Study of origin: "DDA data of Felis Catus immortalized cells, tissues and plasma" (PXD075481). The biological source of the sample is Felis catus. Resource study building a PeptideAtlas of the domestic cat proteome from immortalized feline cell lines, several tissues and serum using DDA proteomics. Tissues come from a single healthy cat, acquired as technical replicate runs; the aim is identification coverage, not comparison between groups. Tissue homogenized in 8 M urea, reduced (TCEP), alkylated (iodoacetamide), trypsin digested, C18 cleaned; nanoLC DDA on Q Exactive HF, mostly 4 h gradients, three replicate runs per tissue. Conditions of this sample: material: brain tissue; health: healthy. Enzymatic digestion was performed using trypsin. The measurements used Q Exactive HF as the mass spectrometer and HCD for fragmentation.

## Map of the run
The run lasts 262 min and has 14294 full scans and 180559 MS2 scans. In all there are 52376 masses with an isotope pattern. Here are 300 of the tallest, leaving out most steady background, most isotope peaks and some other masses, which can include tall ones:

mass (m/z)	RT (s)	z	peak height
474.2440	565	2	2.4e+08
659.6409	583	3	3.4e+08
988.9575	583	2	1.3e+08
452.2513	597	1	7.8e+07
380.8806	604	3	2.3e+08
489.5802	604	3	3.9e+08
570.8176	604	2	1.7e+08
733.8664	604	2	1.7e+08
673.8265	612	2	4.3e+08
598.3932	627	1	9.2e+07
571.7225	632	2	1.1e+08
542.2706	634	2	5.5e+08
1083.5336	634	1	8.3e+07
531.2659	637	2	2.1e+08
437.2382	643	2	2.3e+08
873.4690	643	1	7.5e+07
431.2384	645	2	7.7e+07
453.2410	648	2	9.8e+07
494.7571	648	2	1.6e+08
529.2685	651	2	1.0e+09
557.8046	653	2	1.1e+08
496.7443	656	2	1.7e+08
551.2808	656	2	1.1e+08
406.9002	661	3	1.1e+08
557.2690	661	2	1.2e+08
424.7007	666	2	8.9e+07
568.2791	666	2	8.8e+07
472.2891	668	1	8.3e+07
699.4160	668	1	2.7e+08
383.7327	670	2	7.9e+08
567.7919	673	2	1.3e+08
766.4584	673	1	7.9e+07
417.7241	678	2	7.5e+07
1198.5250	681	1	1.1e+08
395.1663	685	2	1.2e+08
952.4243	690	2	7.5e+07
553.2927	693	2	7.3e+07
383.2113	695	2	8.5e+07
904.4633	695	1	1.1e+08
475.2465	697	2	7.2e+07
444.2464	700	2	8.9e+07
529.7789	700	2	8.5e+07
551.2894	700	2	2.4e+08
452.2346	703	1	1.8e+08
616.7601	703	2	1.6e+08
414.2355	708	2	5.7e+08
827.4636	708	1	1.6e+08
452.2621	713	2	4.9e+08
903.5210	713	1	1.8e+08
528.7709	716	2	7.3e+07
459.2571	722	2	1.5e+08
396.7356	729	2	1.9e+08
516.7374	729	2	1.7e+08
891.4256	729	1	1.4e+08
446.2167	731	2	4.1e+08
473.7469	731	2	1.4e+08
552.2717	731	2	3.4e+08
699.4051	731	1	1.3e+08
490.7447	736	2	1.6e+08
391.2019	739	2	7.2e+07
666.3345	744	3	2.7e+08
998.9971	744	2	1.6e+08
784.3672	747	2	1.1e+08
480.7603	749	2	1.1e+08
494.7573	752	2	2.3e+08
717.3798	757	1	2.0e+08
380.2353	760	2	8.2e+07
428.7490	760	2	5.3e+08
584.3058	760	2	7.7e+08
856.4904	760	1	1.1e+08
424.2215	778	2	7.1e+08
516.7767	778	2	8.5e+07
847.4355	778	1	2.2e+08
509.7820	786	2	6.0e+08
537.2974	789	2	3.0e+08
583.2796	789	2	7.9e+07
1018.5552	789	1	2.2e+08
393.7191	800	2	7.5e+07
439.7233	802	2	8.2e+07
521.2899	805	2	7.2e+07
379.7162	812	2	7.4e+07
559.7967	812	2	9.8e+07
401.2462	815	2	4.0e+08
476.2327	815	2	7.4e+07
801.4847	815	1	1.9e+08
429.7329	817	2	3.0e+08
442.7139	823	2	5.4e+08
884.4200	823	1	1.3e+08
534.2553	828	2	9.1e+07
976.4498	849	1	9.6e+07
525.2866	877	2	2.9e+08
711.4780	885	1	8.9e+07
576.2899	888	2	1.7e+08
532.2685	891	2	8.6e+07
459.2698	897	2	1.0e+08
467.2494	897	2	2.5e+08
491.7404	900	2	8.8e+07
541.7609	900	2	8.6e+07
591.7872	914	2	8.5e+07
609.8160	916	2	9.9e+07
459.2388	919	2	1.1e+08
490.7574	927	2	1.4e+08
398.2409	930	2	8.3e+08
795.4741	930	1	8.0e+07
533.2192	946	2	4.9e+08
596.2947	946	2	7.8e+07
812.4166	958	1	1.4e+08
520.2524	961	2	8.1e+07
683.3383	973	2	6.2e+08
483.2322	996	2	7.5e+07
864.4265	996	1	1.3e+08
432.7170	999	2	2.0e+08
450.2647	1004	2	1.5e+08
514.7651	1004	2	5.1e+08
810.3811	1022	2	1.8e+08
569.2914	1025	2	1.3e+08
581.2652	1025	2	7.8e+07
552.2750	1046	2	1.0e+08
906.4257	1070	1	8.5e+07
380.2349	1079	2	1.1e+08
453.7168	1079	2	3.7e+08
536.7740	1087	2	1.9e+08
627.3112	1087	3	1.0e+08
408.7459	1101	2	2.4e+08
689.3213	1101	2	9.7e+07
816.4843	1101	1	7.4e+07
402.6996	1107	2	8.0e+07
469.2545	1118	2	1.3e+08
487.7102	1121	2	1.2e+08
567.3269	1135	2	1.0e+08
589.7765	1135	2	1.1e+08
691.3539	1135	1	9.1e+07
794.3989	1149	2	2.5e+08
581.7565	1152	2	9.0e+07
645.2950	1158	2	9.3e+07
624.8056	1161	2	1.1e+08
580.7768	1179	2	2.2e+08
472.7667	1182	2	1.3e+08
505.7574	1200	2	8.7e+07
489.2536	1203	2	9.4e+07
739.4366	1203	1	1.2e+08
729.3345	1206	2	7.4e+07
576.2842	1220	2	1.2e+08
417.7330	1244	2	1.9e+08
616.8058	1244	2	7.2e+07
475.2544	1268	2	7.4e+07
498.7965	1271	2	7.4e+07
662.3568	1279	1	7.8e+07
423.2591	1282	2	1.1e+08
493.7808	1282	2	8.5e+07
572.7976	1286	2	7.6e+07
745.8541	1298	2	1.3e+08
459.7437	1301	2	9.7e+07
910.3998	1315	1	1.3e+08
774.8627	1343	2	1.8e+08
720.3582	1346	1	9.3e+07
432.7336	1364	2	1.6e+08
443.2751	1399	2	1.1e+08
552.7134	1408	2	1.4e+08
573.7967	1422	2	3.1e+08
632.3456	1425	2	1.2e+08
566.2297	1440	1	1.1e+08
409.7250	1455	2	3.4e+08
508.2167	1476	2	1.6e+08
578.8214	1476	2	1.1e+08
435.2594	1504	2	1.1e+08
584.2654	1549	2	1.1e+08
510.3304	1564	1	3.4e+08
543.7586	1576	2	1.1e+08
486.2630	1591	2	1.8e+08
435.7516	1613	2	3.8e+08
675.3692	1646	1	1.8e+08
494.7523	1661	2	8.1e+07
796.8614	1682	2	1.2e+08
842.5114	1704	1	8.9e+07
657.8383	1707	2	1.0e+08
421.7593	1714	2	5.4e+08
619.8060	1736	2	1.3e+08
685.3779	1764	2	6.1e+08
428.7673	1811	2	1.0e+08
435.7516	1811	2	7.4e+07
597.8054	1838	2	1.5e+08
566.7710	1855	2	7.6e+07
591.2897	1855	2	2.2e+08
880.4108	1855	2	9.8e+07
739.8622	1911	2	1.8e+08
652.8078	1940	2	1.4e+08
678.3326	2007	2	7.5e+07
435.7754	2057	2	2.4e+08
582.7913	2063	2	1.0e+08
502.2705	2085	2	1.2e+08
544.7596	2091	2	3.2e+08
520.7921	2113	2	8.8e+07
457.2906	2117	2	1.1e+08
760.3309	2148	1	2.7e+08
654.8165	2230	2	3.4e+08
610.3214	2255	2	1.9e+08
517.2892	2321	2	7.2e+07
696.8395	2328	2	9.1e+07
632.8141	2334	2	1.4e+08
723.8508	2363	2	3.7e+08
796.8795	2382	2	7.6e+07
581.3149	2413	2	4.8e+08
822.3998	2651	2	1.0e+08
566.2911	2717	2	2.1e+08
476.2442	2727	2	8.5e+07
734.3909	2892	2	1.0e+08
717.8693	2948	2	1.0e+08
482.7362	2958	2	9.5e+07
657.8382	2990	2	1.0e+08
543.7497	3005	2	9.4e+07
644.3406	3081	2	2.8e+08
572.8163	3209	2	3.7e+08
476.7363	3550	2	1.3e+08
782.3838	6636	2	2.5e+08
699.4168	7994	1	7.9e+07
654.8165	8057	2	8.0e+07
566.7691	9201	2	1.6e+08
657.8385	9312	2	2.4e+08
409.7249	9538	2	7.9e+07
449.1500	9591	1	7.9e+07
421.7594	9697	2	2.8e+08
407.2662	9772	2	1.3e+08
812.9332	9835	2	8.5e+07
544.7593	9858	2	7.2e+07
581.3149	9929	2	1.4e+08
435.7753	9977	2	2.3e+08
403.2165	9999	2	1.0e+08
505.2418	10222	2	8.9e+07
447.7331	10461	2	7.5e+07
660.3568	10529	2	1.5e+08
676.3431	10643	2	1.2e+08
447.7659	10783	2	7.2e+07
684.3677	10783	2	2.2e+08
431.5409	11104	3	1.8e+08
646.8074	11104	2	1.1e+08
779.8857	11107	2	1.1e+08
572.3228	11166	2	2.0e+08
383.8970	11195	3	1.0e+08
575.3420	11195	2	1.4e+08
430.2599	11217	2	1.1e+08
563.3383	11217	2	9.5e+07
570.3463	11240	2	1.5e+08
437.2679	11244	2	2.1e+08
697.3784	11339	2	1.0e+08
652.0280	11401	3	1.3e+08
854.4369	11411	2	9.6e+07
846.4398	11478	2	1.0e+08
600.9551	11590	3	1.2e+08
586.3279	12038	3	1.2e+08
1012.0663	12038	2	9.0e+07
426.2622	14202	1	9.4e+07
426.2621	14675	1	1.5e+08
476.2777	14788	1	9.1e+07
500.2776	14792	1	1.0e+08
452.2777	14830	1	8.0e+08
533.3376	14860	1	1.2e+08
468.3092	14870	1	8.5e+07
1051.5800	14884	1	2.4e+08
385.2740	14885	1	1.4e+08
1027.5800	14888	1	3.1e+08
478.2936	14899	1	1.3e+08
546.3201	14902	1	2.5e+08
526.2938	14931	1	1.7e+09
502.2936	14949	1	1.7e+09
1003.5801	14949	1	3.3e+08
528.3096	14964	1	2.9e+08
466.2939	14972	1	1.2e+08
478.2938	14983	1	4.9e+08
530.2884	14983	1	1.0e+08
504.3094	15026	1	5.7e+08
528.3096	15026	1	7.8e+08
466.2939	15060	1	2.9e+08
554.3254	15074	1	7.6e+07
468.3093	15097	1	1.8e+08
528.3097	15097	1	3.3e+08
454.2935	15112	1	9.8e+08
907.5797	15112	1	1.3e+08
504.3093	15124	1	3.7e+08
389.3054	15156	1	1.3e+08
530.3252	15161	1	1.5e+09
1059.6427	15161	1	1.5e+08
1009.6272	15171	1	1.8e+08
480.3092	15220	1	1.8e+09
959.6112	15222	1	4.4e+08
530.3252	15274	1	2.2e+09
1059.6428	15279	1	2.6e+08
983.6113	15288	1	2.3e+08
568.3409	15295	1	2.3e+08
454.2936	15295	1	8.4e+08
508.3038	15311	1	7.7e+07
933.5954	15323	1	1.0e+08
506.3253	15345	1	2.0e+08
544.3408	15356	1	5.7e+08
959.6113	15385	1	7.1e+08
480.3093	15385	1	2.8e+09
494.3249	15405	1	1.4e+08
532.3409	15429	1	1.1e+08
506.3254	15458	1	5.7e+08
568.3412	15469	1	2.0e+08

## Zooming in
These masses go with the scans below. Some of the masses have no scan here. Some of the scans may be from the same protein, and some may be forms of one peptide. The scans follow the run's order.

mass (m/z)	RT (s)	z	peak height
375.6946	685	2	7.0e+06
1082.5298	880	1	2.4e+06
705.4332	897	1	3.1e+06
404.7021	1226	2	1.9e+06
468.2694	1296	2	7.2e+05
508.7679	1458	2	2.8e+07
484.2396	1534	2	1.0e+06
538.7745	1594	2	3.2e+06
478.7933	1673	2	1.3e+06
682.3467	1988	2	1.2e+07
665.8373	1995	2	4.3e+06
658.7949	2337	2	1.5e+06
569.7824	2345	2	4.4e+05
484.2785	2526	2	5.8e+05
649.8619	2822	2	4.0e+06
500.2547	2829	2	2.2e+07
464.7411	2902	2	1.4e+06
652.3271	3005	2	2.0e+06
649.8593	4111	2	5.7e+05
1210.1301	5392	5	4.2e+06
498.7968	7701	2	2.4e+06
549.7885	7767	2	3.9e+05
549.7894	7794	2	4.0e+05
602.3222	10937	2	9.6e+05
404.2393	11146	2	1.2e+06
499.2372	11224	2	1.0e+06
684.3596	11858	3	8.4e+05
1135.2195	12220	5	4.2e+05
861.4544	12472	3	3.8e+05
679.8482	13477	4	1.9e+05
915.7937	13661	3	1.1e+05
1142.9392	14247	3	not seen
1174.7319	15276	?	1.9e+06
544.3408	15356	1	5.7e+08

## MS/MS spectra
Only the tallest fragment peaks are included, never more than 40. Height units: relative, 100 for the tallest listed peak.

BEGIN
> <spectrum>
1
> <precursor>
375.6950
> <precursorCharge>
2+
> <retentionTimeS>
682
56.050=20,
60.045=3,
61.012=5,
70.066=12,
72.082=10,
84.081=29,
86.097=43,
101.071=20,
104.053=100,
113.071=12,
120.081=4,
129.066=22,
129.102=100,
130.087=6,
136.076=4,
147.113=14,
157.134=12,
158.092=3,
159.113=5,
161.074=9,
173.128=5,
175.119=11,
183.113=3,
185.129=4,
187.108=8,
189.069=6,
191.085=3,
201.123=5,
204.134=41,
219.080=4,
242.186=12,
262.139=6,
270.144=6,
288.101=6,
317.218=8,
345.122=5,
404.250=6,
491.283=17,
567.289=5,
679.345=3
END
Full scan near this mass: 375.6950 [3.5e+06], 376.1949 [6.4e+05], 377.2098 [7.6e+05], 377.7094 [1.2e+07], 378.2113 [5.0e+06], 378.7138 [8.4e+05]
Candidates, best first:
1) AGMSSLKG: 99%
Protein: Chaperonin containing TCP1 subunit 6A (CCT6A, A0ABI7XM07)
Peak labels: y2 +KG (204.134), y3 +L (317.218), y4 +S (404.250), y5 +S (491.283), y7 +GM (679.345), b2 +AG (129.066), y2-NH3 (187.108), a2 (101.071), internal GM-CO (161.074), internal SL-CO (173.128), internal SL-H2O (183.113), internal GM (189.069), internal MS-CO (191.085), internal SL (201.123), internal MS (219.080), internal LK (242.186), imm. S (60.045), imm. K-NH3 (84.081), imm. L/I (86.097), imm. M (104.053)

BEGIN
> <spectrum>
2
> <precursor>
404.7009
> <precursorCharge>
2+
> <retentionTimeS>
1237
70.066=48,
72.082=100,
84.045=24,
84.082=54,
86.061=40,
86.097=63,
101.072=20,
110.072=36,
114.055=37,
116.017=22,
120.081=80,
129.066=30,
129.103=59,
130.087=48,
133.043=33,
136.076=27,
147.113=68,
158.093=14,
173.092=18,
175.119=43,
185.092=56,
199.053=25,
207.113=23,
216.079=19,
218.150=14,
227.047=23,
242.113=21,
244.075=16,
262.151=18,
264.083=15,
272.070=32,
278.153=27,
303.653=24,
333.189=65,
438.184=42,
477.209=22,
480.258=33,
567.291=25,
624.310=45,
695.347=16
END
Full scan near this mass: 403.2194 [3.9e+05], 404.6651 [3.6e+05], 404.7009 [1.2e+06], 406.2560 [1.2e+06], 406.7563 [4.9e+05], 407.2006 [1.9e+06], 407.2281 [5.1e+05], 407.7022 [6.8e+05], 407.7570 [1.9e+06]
Candidates, best first:
1) (ac)-AAGSFASR: 99%
Protein: Exo/endonuclease G (EXOG, A0ABI7WNC1)
Peak labels: y1 +R (175.119), y2 +S (262.151), y3 +A (333.189), y4 +F (480.258), y5 +S (567.291), y6 +G (624.310), y7 +A (695.347), b1 +(ac)-A (114.055), b2 +A (185.092), b3 +G (242.113), y1-NH3 (158.093), y6-H2O^2+ (303.653), a1 (86.061), imm. F (120.081)

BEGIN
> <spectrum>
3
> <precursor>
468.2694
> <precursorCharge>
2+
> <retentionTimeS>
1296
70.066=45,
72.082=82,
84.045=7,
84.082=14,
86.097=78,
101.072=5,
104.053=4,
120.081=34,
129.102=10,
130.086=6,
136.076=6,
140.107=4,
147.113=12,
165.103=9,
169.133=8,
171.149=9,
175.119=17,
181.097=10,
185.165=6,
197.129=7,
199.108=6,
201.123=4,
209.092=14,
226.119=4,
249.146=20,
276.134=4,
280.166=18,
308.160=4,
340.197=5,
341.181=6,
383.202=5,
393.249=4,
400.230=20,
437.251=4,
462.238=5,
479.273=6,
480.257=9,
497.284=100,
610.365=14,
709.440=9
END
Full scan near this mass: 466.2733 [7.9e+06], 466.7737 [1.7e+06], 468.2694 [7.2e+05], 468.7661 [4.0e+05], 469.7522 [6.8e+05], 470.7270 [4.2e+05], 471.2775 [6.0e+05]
Candidates, best first:
1) EPVLPPQR: 99%
Protein: NADH dehydrogenase [ubiquinone] 1 beta subcomplex subunit 6 (NDUFB6, A0ABI7X9C8)
Peak labels: y1 +R (175.119), y3 +PQ (400.230), y4 +P (497.284), y4^2+ (249.146), y5 +L (610.365), y6 +V (709.440), y3-NH3 (383.202), y4-H2O (479.273), y4-NH3 (480.257), b2-H2O (209.092), b3-H2O (308.160), a2 (199.108), internal PV-CO (169.133), internal PV (197.129), internal PQ (226.119), imm. P (70.066), imm. V (72.082), imm. E-H2O (84.045), imm. L/I (86.097), imm. Q (101.072)

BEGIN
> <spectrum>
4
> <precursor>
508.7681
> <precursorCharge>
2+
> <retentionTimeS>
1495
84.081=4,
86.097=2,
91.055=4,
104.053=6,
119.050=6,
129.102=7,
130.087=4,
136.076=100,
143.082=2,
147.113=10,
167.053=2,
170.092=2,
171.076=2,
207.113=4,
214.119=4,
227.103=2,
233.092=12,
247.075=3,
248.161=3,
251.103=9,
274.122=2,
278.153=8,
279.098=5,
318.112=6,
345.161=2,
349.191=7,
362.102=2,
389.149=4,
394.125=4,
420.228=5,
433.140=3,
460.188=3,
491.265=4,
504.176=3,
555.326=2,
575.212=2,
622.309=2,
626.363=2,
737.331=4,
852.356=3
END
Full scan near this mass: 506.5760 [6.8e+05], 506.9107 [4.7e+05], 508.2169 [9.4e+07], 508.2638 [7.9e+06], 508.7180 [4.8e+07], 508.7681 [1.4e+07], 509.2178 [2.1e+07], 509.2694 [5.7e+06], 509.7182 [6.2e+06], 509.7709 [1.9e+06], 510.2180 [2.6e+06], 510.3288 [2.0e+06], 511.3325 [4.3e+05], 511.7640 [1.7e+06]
Candidates, best first:
1) QSPIDIDTK: 90%
Protein: Carbonic anhydrase (CA2, A0ABI7XXV4)
Peak labels: y1 +K (147.113), y2 +T (248.161), y1-H2O (129.102), y1-NH3 (130.087), imm. K-NH3 (84.081), imm. L/I (86.097)
Likely also present: YDDMAAAMK/2 at m/z 508.22, with y2 (278.153), b2 (279.098), y3 (349.191), b3 (394.125), y4 (420.228), y5 (491.265), y6 (622.309), y7 (737.331), y8 (852.356)

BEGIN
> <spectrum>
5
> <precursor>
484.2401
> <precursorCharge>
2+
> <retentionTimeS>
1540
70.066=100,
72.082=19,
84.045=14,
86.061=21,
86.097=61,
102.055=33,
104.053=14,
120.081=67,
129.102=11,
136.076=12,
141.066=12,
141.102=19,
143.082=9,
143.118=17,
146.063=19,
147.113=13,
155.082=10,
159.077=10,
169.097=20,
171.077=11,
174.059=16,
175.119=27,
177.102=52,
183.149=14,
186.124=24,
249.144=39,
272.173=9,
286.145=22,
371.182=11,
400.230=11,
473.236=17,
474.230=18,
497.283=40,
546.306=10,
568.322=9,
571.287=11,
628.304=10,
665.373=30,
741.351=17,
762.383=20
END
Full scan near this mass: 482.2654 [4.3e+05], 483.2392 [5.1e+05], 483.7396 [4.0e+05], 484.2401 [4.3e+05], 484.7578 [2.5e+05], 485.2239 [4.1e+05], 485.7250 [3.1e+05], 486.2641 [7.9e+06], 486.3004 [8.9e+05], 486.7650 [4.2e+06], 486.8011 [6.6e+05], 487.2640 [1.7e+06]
Candidates, best first:
1) (ac)-MEPAPGAPR: 99%
Protein: Fatty acid desaturase domain-containing protein (FADS6, A0ABI8AL84)
Peak labels: y1 +R (175.119), y2 +P (272.173), y4 +GA (400.230), y5 +P (497.283), y5^2+ (249.144), y6 +A (568.322), y7 +P (665.373), b1 +(ac)-M (174.059), a1 (146.063), imm. P (70.066), imm. E-H2O (84.045), imm. E (102.055), imm. M (104.053)

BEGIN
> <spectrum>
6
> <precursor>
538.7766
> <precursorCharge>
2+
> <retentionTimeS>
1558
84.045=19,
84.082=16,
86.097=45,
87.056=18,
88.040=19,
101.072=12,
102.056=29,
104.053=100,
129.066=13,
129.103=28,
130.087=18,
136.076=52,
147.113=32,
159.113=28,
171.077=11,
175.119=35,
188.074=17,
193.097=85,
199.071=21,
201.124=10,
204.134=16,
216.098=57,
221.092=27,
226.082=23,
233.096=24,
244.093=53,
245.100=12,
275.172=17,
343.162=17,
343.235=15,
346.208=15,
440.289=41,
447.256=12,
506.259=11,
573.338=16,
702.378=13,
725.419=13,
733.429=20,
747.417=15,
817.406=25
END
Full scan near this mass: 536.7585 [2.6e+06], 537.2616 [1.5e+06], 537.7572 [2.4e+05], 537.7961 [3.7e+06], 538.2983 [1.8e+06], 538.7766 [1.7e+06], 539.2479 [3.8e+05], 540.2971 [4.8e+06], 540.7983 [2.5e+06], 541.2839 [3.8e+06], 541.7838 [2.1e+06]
Candidates, best first:
1) GYMSTPPPVK: 99%
Protein: Protein FAM210A (FAM210A, A0ABI7WA74)
Peak labels: y1 +K (147.113), y3 +PV (343.235), y4 +P (440.289), y7 +STP (725.419), b2 +GY (221.092), y1-H2O (129.103), y1-NH3 (130.087), a2 (193.097), imm. K-NH3 (84.082), imm. M (104.053), imm. Y (136.076)
Likely also present: NEVATLTAAGK/2 at m/z 537.79, with y2 (204.134), b2 (244.093), y3 (275.172), b3 (343.162), y4 (346.208), y5 (447.256)

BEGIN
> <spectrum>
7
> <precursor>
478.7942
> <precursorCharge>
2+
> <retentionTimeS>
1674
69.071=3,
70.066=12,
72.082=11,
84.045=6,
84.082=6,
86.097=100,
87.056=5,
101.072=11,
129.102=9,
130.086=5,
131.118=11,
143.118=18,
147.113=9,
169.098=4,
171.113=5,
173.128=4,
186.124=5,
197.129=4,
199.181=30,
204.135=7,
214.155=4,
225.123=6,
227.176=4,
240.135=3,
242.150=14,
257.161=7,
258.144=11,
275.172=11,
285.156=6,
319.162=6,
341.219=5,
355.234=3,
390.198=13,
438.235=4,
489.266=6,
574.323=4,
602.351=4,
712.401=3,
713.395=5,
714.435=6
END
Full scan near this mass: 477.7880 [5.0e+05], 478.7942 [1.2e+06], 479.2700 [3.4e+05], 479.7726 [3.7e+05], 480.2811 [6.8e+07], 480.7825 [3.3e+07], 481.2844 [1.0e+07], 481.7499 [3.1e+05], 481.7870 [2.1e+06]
Candidates, best first:
1) IIQIVDQK: 99%
Protein: Acid ceramidase (ASAH1, A0ABI7WUS1)
Peak labels: y1 +K (147.113), y2 +Q (275.172), y3 +D (390.198), y4 +V (489.266), y5 +I (602.351), b2 +II (227.176), b3 +Q (355.234), y1-H2O (129.102), y1-NH3 (130.086), y2-H2O (257.161), y2-NH3 (258.144), y6-H2O (712.401), a2 (199.181), internal IQ-CO (214.155), internal IQ (242.150), internal QIV (341.219), imm. V (72.082), imm. Q-NH3 (84.045), imm. K-NH3 (84.082), imm. L/I (86.097), imm. Q (101.072)

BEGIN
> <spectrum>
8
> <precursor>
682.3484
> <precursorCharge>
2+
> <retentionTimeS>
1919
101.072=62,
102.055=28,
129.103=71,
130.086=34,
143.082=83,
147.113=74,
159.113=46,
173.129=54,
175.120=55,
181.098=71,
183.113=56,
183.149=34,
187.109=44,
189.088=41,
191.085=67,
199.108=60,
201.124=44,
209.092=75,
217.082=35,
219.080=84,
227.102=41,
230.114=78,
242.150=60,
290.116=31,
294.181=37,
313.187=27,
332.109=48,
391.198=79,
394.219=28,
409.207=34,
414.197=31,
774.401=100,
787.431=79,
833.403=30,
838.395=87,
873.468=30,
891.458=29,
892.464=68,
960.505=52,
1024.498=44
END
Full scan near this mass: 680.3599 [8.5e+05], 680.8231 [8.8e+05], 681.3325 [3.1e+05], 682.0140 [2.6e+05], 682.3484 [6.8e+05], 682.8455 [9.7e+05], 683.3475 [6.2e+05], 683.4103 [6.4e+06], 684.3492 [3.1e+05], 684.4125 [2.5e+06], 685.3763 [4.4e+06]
Candidates, best first:
1) EPISVSSEQM(ox)LK: 90%
Protein: Carbonic anhydrase (CA2, A0ABI7XXV4)
Peak labels: y1 +K (147.113), y7 (838.395), y9 +SV (1024.498), b2 +EP (227.102), y1-H2O (129.103), y1-NH3 (130.086), y7-CH4SO (774.401), y8-CH4SO (873.468), y9-CH4SO (960.505), b2-H2O (209.092), b4-H2O (409.207), a1 (102.055), a2 (199.108), imm. Q (101.072)

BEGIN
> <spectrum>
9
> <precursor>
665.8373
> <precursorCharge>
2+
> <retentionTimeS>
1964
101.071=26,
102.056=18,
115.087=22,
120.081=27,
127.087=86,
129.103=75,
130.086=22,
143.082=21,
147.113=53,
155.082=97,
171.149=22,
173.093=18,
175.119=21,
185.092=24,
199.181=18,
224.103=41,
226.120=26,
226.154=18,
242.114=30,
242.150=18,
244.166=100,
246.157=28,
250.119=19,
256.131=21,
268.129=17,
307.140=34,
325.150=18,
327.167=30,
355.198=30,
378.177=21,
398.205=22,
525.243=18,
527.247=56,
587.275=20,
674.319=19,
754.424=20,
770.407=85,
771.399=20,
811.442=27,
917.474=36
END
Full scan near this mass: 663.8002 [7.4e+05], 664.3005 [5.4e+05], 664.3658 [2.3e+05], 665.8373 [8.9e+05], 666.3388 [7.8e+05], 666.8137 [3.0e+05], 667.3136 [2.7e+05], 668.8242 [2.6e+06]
Candidates, best first:
1) GPSTAFPSAAAEPK: 90%
Protein: Tyrosine-protein kinase (SRC, A0ABI8A6B0)
Peak labels: y1 +K (147.113), y2 +P (244.166), y8 (770.407), y9 +F (917.474), b2 +GP (155.082), b3 +S (242.114), y1-H2O (129.103), y1-NH3 (130.086), y2-H2O (226.154), y3-H2O (355.198), b3-H2O (224.103), b4-H2O (325.150), a2 (127.087), internal AA-CO (115.087), internal AA (143.082), internal TA (173.093), internal PS (185.092), internal PSA (256.131), internal PSAA (327.167), internal PSAAA (398.205), internal PSAAAE (527.247), imm. E (102.056), imm. F (120.081)

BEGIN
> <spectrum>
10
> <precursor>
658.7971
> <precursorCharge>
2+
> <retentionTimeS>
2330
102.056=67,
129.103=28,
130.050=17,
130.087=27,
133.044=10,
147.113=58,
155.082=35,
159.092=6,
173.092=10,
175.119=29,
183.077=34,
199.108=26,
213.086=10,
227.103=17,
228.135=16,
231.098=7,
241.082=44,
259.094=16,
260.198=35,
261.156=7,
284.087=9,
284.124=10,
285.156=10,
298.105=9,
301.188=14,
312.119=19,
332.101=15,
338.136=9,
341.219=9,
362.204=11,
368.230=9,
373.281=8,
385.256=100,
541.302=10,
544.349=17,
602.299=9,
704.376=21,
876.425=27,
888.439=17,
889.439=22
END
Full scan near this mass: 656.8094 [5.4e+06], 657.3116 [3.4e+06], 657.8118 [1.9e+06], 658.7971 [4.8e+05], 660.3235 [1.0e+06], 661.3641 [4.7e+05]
Candidates, best first:
1) (pyro)-QAEEGDC(cam)GNILK: 99%
Protein: N-acetyltransferase domain-containing protein (SAT2, A0ABI8A9H5)
Peak labels: y1 +K (147.113), y2 +L (260.198), y3 +I (373.281), y5 +GN (544.349), y6 +C(cam) (704.376), y8 +GD (876.425), b2 +(pyro)-QA (183.077), b3 +E (312.119), y1-H2O (129.103), y1-NH3 (130.087), a2 (155.082), a3 (284.124), internal GNI (285.156), internal C(cam)GN (332.101), internal NIL (341.219), imm. E (102.056), imm. C(cam) (133.044)

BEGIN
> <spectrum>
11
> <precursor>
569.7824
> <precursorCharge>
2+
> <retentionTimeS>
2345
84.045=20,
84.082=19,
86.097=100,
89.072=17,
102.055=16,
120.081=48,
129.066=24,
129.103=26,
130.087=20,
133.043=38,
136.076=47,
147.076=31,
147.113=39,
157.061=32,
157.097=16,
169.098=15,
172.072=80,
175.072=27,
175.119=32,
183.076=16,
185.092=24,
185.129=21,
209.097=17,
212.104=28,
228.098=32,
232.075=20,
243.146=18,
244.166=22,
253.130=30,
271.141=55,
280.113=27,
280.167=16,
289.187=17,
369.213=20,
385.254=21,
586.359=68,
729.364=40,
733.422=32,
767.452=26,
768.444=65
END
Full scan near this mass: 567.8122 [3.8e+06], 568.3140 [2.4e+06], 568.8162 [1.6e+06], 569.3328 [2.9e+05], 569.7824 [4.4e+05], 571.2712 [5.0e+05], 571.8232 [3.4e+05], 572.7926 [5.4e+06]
Candidates, best first:
1) SSAC(cam)FPSIAAK: 99%
Protein: K Homology domain-containing protein (FUBP3, A0ABI8APQ5)
Peak labels: y1 +K (147.113), y3 +AA (289.187), y6 +PSI (586.359), y7 +F (733.422), b2 +SS (175.072), y1-H2O (129.103), y1-NH3 (130.087), b2-H2O (157.061), b3-H2O (228.098), a2 (147.076), internal PSIA (369.213), imm. K-NH3 (84.082), imm. L/I (86.097), imm. F (120.081), imm. C(cam) (133.043)

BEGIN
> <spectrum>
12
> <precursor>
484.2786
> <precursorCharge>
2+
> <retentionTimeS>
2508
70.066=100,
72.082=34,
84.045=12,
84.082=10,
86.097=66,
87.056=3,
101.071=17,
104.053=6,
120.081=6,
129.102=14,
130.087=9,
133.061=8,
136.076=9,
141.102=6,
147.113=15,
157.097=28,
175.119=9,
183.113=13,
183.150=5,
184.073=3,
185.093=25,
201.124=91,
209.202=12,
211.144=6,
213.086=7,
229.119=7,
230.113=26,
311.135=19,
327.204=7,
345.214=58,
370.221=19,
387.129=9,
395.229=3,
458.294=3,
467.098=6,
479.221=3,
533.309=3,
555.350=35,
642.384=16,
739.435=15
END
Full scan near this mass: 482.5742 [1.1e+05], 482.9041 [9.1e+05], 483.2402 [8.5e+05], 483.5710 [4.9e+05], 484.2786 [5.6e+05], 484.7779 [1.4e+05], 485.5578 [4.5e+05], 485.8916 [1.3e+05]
Candidates, best first:
1) DLPSPLPTK: 99%
Protein: CSD domain-containing protein (CSDC2, A0ABI7ZB40)
Peak labels: y1 +K (147.113), y3 +PT (345.214), y4 +L (458.294), y5 +P (555.350), y6 +S (642.384), y7 +P (739.435), y7^2+ (370.221), b2 +DL (229.119), y1-H2O (129.102), y1-NH3 (130.087), y3-H2O (327.204), a2 (201.124), internal PS-CO (157.097), internal LP-CO (183.150), internal PS (185.093), internal LP (211.144), internal LPSP (395.229), imm. P (70.066), imm. K-NH3 (84.082), imm. L/I (86.097)

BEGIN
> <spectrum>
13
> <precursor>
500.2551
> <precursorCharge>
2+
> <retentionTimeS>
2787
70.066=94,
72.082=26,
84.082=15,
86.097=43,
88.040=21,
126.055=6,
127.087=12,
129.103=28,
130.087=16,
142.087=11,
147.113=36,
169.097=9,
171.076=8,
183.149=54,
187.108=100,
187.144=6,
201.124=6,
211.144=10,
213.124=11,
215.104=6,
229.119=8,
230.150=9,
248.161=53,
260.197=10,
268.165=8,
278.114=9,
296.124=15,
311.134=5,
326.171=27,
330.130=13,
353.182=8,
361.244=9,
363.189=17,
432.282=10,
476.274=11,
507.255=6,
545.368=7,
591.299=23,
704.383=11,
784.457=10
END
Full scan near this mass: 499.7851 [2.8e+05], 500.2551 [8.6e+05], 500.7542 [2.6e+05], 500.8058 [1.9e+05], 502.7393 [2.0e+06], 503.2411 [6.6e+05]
Candidates, best first:
1) (pyro)-QSPIDIDTK: 99%
Protein: Carbonic anhydrase (CA2, A0ABI7XXV4)
Peak labels: y1 +K (147.113), y2 +T (248.161), y3 +D (363.189), y4 +I (476.274), y5 +D (591.299), y6 +I (704.383), b3 +(pyro)-QSP (296.124), y1-H2O (129.103), y1-NH3 (130.087), y2-H2O (230.150), b3-H2O (278.114), a2 (171.076), internal PI-CO (183.149), internal ID-CO (201.124), internal PI (211.144), internal ID (229.119), internal PID (326.171), imm. P (70.066), imm. K-NH3 (84.082), imm. L/I (86.097), imm. D (88.040)

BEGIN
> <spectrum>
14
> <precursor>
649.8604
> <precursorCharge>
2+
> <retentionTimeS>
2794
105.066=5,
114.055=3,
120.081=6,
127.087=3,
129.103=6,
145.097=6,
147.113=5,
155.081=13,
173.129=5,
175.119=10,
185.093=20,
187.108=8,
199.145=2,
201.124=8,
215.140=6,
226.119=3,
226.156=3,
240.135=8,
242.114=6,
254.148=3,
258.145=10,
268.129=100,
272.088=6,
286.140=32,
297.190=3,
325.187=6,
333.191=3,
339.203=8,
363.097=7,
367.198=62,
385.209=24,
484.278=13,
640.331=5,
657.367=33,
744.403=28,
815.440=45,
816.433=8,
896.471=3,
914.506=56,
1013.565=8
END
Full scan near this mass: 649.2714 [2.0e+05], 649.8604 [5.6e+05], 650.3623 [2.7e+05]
Candidates, best first:
1) (ac)-AATVVASPGAVASR: 99%
Protein: Translation initiation factor eIF2B subunit epsilon (EIF2B5, A0ABI7ZZH3)
Peak labels: y1 +R (175.119), y3 +AS (333.191), y7 (657.367), y8 +S (744.403), y9 +A (815.440), y10 +V (914.506), y11 +V (1013.565), b1 +(ac)-A (114.055), b2 +A (185.093), b3 +T (286.140), b4 +V (385.209), b5 +V (484.278), b3-H2O (268.129), b4-H2O (367.198), a3 (258.145), internal PG-CO (127.087), internal PG (155.081), internal TV-CO (173.129), internal VV (199.145), internal TV (201.124), internal PGA (226.119), internal SPG (242.114), internal PGAV (325.187)

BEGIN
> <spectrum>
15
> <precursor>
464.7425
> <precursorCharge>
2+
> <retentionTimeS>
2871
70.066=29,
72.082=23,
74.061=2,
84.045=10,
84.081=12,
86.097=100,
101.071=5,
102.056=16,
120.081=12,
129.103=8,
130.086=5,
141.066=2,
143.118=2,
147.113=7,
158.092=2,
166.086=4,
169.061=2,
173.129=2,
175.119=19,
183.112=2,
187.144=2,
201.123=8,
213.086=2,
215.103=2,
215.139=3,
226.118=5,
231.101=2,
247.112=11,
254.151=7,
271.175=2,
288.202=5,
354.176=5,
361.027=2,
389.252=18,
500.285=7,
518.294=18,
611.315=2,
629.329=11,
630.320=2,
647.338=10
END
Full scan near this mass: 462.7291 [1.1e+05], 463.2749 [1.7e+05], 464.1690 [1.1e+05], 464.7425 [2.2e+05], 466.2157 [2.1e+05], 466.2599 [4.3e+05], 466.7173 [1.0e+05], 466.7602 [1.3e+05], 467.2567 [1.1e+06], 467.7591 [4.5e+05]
Candidates, best first:
1) (ac)-AAPEETLR: 99%
Protein: Lipase maturation factor (SHKBP1, A0ABI7W8I7)
Peak labels: y1 +R (175.119), y2 +L (288.202), y3 +T (389.252), y4 +E (518.294), y5 +E (647.338), y1-NH3 (158.092), y2-NH3 (271.175), y4-H2O (500.285), y5-H2O (629.329), a3 (254.151), internal TL-CO (187.144), internal TL (215.139), imm. P (70.066), imm. T (74.061), imm. E-H2O (84.045), imm. L/I (86.097), imm. E (102.056)

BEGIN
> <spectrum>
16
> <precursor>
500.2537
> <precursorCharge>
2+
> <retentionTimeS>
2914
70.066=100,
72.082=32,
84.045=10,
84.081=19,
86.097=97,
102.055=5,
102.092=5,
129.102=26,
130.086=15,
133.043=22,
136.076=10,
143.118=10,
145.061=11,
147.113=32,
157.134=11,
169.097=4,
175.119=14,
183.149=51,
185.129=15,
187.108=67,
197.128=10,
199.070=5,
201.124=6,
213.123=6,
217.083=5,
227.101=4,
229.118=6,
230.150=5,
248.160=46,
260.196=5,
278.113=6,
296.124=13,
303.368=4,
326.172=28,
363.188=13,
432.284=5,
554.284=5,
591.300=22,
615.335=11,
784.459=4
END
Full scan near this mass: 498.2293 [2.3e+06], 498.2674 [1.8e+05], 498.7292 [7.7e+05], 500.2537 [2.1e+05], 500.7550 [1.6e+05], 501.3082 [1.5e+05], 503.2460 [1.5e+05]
Same precursor as scan 13, but 2 min later. Shared peaks include scan 13's b3, y1, y2, y3 and y5.
Candidates, best first:
1) (pyro)-QSPIDIDTK: 99%
Protein: Carbonic anhydrase (CA2, A0ABI7XXV4)
Peak labels: y1 +K (147.113), y2 +T (248.160), y3 +D (363.188), y5 +DI (591.300), b2 +(pyro)-QS (199.070), b3 +P (296.124), y1-H2O (129.102), y1-NH3 (130.086), y2-H2O (230.150), b3-H2O (278.113), a1 (84.045), internal ID-CO (201.124), internal DT (217.083), internal ID (229.118), internal PID (326.172), internal PIDID (554.284), imm. P (70.066), imm. K-NH3 (84.081), imm. L/I (86.097)

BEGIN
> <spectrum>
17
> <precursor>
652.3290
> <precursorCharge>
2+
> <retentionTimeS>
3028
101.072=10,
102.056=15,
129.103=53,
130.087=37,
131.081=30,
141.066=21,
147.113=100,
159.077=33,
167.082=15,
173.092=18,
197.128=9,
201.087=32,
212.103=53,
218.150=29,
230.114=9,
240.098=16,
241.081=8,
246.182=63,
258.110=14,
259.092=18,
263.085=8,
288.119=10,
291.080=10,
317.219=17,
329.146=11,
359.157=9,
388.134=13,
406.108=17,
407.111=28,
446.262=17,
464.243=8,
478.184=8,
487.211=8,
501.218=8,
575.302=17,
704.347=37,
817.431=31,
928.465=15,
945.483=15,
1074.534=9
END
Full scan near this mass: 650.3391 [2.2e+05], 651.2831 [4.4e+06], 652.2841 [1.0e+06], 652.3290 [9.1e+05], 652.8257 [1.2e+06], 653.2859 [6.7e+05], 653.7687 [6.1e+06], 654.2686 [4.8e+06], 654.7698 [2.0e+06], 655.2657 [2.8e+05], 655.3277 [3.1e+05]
Candidates, best first:
1) ASAEQIEEEVAK: 99%
Protein: Histidine--tRNA ligase, cytoplasmic (HARS1, A0ABI8AAL7)
Peak labels: y1 +K (147.113), y2 +A (218.150), y3 +V (317.219), y4 +E (446.262), y5 +E (575.302), y6 +E (704.347), y7 +I (817.431), y8 +Q (945.483), y9 +E (1074.534), b2 +AS (159.077), b3 +A (230.114), b4 +E (359.157), b5 +Q (487.211), y1-H2O (129.103), y1-NH3 (130.087), y8-NH3 (928.465), y8-H2O^2+ (464.243), b2-H2O (141.066), b3-H2O (212.103), a2 (131.081), internal AE-CO (173.092), internal AE (201.087), internal EQ-H2O (240.098), internal EE-H2O (241.081), internal EQ (258.110), internal EE (259.092), internal SAE (288.119), internal AEQ (329.146), internal EEE (388.134), internal IEEE (501.218), imm. Q (101.072), imm. E (102.056)

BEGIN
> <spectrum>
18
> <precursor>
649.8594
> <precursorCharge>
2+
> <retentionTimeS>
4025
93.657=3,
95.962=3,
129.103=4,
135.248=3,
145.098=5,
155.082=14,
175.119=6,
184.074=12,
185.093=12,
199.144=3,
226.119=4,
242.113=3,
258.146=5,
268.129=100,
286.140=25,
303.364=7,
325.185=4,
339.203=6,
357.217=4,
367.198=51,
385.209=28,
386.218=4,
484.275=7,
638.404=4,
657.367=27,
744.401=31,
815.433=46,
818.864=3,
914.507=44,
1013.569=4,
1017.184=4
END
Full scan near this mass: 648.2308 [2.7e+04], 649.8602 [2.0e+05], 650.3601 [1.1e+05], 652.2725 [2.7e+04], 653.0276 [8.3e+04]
Same precursor as scan 14, but 21 min later. Recurring here: scan 14's b4, b5, y1, y7, y8, y9, y10 and y11.
Candidates, best first:
1) (ac)-AATVVASPGAVASR: 99%
Protein: Translation initiation factor eIF2B subunit epsilon (EIF2B5, A0ABI7ZZH3)
Peak labels: y1 +R (175.119), y7 (657.367), y8 +S (744.401), y9 +A (815.433), y10 +V (914.507), y11 +V (1013.569), b2 +(ac)-AA (185.093), b3 +T (286.140), b4 +V (385.209), b5 +V (484.275), b3-H2O (268.129), b4-H2O (367.198), a3 (258.146), internal PG (155.082), internal VV (199.144), internal PGA (226.119), internal SPG (242.113), internal PGAV (325.185)

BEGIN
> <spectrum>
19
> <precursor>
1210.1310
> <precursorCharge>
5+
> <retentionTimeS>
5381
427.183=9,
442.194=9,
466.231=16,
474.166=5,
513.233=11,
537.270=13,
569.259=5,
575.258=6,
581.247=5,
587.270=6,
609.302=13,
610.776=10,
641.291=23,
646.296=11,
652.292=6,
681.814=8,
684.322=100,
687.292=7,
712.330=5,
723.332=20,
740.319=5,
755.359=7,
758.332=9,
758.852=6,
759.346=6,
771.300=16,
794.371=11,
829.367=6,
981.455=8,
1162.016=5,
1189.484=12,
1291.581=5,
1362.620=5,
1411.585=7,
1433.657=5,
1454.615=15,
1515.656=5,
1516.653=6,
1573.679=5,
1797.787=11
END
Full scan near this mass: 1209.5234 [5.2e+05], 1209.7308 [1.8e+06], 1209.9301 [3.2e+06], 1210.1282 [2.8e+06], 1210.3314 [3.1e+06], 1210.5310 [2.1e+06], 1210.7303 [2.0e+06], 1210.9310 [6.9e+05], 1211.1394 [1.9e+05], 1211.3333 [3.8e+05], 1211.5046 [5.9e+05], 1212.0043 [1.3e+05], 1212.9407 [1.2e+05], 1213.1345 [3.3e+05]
Candidates, best first: unknown

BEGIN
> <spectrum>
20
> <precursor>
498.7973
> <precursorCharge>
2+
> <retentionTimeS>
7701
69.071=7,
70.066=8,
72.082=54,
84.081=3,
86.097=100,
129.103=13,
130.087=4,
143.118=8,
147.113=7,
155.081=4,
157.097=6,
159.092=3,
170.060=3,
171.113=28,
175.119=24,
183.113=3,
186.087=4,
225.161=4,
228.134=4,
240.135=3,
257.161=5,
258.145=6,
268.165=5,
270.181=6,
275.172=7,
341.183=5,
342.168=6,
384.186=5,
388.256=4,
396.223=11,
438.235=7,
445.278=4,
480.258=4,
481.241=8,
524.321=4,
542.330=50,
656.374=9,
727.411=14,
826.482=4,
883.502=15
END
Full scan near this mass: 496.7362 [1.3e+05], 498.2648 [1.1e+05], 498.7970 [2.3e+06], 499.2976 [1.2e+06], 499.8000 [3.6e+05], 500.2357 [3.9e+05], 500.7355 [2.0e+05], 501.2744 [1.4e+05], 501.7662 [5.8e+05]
Candidates, best first:
1) IGVANPGLQK: 99%
Protein: Carbonic anhydrase (CA2, A0ABI7XXV4)
Peak labels: y1 +K (147.113), y2 +Q (275.172), y3 +L (388.256), y4 +G (445.278), y5 +P (542.330), y6 +N (656.374), y7 +A (727.411), y8 +V (826.482), y9 +G (883.502), b2 +IG (171.113), b3 +V (270.181), y1-H2O (129.103), y1-NH3 (130.087), y2-H2O (257.161), y2-NH3 (258.145), b5-NH3 (438.235), a2 (143.118), internal PG (155.081), internal GV (157.097), internal AN (186.087), internal GVA (228.134), internal PGL (268.165), internal PGLQ (396.223), imm. P (70.066), imm. V (72.082), imm. K-NH3 (84.081), imm. L/I (86.097)

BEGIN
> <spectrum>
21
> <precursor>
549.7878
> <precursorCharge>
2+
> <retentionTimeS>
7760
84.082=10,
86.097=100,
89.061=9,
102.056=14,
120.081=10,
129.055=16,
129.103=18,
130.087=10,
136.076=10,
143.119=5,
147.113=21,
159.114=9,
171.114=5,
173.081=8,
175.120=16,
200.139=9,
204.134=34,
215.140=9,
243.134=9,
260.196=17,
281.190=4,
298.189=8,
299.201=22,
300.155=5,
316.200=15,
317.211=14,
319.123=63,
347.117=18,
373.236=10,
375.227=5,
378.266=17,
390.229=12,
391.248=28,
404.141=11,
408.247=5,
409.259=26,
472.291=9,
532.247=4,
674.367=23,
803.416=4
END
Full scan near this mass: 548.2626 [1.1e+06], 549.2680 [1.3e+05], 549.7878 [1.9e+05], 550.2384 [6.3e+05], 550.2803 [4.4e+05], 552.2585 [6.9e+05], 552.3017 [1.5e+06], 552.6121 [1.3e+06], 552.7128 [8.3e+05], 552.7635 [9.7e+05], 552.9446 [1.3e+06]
Candidates, best first:
1) (pyro)-QALEGLEDLK: 99%
Protein: Histidine--tRNA ligase, cytoplasmic (HARS1, A0ABI8AAL7)
Peak labels: y1 +K (147.113), y2 +L (260.196), y3 +D (375.227), y6 +GLE (674.367), y7 +E (803.416), y1-H2O (129.103), y1-NH3 (130.087), internal LEG (300.155), imm. K-NH3 (84.082), imm. L/I (86.097), imm. E (102.056)

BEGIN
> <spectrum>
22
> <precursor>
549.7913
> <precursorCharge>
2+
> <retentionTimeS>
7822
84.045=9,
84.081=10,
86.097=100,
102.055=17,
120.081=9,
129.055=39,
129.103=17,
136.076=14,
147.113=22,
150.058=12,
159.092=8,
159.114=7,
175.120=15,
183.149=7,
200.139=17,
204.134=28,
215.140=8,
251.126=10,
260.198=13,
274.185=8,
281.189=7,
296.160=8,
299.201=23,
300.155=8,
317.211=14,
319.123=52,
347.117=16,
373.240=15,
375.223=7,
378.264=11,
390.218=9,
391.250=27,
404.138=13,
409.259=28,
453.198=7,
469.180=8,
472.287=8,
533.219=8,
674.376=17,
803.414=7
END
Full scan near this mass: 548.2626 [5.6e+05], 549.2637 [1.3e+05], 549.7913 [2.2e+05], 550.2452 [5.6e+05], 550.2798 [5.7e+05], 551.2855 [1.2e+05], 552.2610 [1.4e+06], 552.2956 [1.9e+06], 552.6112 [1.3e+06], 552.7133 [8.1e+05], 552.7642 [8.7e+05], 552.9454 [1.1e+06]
Same precursor as scan 21. Recurring here: that scan's y1, y2, y3, y6 and y7.
Candidates, best first:
1) (pyro)-QALEGLEDLK: 99%
Protein: Histidine--tRNA ligase, cytoplasmic (HARS1, A0ABI8AAL7)
Peak labels: y1 +K (147.113), y2 +L (260.198), y3 +D (375.223), y6 +GLE (674.376), y7 +E (803.414), b3 +(pyro)-QAL (296.160), y1-H2O (129.103), a1 (84.045), internal LEG (300.155), imm. K-NH3 (84.081), imm. L/I (86.097), imm. E (102.055)

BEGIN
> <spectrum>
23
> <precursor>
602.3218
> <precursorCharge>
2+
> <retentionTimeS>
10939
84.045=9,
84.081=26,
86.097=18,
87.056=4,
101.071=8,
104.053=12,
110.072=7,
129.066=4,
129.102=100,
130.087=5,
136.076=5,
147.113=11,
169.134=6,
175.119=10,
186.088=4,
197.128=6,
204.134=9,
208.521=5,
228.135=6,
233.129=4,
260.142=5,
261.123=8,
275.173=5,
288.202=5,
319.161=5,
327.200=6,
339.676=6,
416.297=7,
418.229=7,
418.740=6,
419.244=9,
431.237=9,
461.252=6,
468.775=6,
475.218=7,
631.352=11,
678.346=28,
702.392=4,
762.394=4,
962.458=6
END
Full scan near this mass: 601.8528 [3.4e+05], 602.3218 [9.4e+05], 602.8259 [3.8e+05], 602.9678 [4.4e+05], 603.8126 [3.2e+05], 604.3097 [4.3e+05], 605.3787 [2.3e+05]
Candidates, best first: no reliable match

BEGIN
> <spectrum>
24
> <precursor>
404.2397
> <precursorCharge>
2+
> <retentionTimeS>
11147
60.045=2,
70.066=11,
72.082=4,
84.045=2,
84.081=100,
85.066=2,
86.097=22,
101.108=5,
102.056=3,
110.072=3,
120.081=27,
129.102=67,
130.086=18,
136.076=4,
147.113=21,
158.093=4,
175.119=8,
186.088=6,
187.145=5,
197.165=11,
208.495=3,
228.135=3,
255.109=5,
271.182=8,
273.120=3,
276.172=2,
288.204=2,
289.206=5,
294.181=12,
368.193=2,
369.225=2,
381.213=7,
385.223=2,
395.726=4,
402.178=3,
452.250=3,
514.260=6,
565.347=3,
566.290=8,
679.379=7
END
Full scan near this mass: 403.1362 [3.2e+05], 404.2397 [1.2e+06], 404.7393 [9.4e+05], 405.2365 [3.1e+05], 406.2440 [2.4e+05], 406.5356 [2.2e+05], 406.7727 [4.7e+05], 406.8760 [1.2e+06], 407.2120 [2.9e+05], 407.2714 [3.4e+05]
Candidates, best first:
1) KINASFK: 98%
Protein: Carbonic anhydrase (CA2, A0ABI7XXV4)
Peak labels: y1 +K (147.113), y2 +F (294.181), y3 +S (381.213), y4 +A (452.250), y5 +N (566.290), y6 +I (679.379), y1-H2O (129.102), y1-NH3 (130.086), y2-H2O (276.172), a1 (101.108), precursor-NH3^2+ (395.726), internal NAS-H2O (255.109), internal NAS (273.120), imm. S (60.045), imm. K-NH3 (84.081), imm. L/I (86.097), imm. F (120.081)

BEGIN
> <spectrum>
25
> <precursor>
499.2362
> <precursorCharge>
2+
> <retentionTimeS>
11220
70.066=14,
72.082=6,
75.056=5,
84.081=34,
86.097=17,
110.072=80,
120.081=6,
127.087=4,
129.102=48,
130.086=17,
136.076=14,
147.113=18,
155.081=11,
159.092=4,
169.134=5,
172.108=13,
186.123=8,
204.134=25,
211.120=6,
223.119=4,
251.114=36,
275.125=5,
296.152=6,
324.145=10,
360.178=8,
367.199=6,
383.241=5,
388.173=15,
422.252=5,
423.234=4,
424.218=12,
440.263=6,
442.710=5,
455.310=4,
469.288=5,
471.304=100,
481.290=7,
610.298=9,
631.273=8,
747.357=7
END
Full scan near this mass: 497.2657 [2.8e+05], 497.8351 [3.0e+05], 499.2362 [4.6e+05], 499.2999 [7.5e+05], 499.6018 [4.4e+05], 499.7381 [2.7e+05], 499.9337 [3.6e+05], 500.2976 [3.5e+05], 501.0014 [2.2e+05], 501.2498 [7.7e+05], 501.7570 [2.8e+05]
Candidates, best first:
1) (ac)-AHHWGYGK: 99%
Protein: Carbonic anhydrase (CA2, A0ABI7XXV4)
Peak labels: y1 +K (147.113), y2 +G (204.134), y3 +Y (367.199), y4 +G (424.218), y5 +W (610.298), y6 +H (747.357), y7^2+ +H (442.710), b2 +(ac)-AH (251.114), b3 +H (388.173), b5 +WG (631.273), y1-H2O (129.102), y1-NH3 (130.086), y2-H2O (186.123), a2 (223.119), a3 (360.178), internal HH (275.125), internal HW-CO (296.152), internal HW (324.145), imm. K-NH3 (84.081), imm. H (110.072), imm. Y (136.076), imm. W (159.092)

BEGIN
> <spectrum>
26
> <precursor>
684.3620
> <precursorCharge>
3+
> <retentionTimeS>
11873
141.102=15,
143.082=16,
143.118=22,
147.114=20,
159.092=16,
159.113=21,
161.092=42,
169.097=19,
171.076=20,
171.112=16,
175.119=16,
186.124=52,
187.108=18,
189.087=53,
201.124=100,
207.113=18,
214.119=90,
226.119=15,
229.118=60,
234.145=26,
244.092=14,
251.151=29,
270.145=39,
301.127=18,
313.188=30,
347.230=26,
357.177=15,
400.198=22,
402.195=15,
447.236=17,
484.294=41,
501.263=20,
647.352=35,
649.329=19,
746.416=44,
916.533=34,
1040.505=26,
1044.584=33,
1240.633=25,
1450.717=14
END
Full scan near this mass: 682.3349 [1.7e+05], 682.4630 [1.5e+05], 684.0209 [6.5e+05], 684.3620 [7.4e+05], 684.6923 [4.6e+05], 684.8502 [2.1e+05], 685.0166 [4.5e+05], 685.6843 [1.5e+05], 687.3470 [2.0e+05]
Candidates, best first: no peptide assigned

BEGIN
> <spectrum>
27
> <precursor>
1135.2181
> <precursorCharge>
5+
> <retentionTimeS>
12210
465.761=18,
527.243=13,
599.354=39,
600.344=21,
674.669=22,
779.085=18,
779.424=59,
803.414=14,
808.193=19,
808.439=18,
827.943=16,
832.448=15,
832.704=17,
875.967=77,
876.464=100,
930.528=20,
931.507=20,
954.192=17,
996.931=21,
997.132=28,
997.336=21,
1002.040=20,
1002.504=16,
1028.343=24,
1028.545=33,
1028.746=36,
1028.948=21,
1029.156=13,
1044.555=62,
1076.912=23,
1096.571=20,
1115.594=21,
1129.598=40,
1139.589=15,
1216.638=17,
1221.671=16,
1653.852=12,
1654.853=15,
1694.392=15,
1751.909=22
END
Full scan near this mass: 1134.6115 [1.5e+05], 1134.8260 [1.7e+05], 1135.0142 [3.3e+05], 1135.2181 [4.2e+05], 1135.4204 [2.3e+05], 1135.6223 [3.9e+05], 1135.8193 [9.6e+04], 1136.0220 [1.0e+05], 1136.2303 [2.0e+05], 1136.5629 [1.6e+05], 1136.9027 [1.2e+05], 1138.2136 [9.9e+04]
Candidates, best first: not identified

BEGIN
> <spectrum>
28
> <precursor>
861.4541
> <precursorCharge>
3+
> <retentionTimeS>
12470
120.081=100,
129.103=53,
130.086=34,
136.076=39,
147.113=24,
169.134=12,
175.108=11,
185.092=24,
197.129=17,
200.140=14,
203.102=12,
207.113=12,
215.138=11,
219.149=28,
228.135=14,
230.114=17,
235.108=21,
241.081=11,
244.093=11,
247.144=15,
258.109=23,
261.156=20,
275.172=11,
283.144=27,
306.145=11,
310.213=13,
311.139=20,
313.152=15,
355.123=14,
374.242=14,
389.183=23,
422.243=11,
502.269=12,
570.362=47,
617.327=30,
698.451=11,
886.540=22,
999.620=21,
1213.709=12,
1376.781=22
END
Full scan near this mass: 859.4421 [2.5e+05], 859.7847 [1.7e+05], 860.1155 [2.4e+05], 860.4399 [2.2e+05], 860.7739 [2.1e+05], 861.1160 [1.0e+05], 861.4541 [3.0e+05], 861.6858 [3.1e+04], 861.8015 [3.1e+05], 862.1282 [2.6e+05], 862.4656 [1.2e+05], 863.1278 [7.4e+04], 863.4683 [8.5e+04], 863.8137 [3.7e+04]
Candidates, best first:
1) TTQENISFATIYDVLSTKPVLNK: 90%
Protein: Acid ceramidase (ASAH1, A0ABI7WUS1)
Peak labels: y1 +K (147.113), y2 +N (261.156), y3 +L (374.242), y5 +PV (570.362), y6 +K (698.451), y8 +ST (886.540), y9 +L (999.620), y11 +DV (1213.709), y12 +Y (1376.781), b2 +TT (203.102), y1-H2O (129.103), y1-NH3 (130.086), b2-H2O (185.092), b3-H2O (313.152), a2 (175.108), internal PV-CO (169.134), internal PV (197.129), internal NI-CO (200.140), internal SF-CO (207.113), internal TI (215.138), internal NI (228.135), internal TQ (230.114), internal SF (235.108), internal EN (244.093), internal QE (258.109), internal SFA (306.145), internal PVL (310.213), imm. F (120.081), imm. Y (136.076)

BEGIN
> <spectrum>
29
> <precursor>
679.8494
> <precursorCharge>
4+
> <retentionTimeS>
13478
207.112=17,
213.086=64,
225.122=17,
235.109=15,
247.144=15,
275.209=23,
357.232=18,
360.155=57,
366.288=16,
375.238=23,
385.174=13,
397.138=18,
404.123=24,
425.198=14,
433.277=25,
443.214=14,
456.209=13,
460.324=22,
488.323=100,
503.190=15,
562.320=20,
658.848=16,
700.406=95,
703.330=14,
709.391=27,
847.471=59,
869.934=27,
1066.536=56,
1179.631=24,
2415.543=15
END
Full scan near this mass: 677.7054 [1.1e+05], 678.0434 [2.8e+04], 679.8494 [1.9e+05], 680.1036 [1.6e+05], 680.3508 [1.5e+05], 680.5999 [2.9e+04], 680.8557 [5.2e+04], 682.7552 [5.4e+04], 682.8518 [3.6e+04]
Candidates, best first:
1) KFVIPDFMSFTSHIDELFESAKK: 99%
Protein: glutaminase (GLS, A0ABI7ZHV7)
Peak labels: y2 +KK (275.209), y4 +SA (433.277), y5 +E (562.320), y6 +F (709.391), y9 +DEL (1066.536), y10 +I (1179.631), y11^2+ +H (658.848), y15^2+ (869.934), b3 +KFV (375.238), b4 +I (488.323), b6 +PD (700.406), b7 +F (847.471), b3-H2O (357.232), internal SF-CO (207.112), internal PD (213.086), internal SF (235.109), internal FV (247.144), internal PDF (360.155)

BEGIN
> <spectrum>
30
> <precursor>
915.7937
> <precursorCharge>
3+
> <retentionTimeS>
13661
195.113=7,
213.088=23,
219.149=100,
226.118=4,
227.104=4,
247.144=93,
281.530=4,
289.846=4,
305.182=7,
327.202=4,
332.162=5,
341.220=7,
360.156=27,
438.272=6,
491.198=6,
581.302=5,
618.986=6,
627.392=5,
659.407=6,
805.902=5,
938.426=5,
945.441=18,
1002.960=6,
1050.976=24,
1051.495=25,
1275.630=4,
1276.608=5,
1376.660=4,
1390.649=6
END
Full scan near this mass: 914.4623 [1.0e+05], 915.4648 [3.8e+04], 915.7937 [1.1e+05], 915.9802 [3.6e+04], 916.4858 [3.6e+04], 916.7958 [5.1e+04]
Candidates, best first:
1) RKFVIPDFMSFTSHIDELFESAK isolated at M+1: 90%
Protein: glutaminase (GLS, A0ABI7ZHV7)
Peak labels: y3 +SAK (305.182), y5 +FE (581.302), y11 (1275.630), y12 +T (1376.660), y14^2+ +SF (805.902), y18^2+ (1050.976), b5-NH3 (627.392)

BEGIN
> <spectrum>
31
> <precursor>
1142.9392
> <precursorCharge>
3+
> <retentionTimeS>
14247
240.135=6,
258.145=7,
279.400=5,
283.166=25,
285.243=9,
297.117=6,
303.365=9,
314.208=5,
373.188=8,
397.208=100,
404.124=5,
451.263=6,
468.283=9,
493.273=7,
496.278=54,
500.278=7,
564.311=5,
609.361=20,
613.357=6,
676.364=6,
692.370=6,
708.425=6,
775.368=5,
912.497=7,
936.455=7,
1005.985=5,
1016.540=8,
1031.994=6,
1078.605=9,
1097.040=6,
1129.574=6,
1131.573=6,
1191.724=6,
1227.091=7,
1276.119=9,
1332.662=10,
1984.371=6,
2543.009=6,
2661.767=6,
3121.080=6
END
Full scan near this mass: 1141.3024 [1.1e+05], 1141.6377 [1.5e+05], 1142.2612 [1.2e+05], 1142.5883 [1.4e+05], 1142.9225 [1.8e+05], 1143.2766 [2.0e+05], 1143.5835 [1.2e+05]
Candidates, best first: unassigned

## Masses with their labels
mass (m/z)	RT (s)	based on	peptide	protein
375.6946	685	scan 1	AGMSSLKG	CCT6A
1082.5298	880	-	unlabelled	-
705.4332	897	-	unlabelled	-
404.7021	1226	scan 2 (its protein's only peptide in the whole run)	(ac)-AAGSFASR	EXOG (rests on one peptide)
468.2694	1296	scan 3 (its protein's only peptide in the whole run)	EPVLPPQR	NDUFB6 (rests on one peptide)
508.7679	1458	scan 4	QSPIDIDTK	CA2
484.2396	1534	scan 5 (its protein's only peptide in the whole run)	(ac)-MEPAPGAPR	FADS6 (rests on one peptide)
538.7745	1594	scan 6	GYMSTPPPVK	FAM210A
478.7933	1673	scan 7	IIQIVDQK	ASAH1
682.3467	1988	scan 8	EPISVSSEQM(ox)LK	CA2
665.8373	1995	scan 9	GPSTAFPSAAAEPK	SRC
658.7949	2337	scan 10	(pyro)-QAEEGDC(cam)GNILK	SAT2
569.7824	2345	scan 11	SSAC(cam)FPSIAAK	FUBP3
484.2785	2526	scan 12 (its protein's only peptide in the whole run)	DLPSPLPTK	CSDC2 (rests on one peptide)
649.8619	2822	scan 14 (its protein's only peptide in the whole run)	(ac)-AATVVASPGAVASR	EIF2B5 (rests on one peptide)
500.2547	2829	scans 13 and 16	(pyro)-QSPIDIDTK	CA2
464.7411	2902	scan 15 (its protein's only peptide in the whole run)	(ac)-AAPEETLR	SHKBP1 (rests on one peptide)
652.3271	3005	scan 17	ASAEQIEEEVAK	HARS1
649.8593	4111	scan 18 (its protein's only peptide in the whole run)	(ac)-AATVVASPGAVASR	EIF2B5 (rests on one peptide)
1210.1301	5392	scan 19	unlabelled	-
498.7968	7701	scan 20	IGVANPGLQK	CA2
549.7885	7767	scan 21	(pyro)-QALEGLEDLK	HARS1
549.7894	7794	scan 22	(pyro)-QALEGLEDLK	HARS1
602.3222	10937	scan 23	unlabelled	-
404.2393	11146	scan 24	KINASFK	CA2
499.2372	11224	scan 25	(ac)-AHHWGYGK	CA2
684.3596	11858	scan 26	unlabelled	-
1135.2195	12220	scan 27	unlabelled	-
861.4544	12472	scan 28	TTQENISFATIYDVLSTKPVLNK	ASAH1
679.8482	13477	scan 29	KFVIPDFMSFTSHIDELFESAKK	GLS
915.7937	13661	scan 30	RKFVIPDFMSFTSHIDELFESAK isolated at M+1	GLS
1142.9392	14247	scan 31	unlabelled	-
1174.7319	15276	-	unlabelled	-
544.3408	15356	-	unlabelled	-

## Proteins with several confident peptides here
- Scans 4, 8, 13, 16, 20, 24 and 25: 5 peptides of Carbonic anhydrase (CA2, A0ABI7XXV4). These scans cover residues 2-9, 28-36, 149-158, 213-224 and 254-260 of its 260 residues.
- Scans 7 and 28: 2 peptides of Acid ceramidase (ASAH1, A0ABI7WUS1). These scans cover residues 127-134 and 378-400 of its 429 residues.
- Scans 17, 21 and 22: 2 peptides of Histidine--tRNA ligase, cytoplasmic (HARS1, A0ABI8AAL7). These scans cover residues 26-37 and 294-303 of its 509 residues.
- Scans 29 and 30: 2 peptides of glutaminase (GLS, A0ABI7ZHV7). These scans cover residues 220-243 of its 672 residues.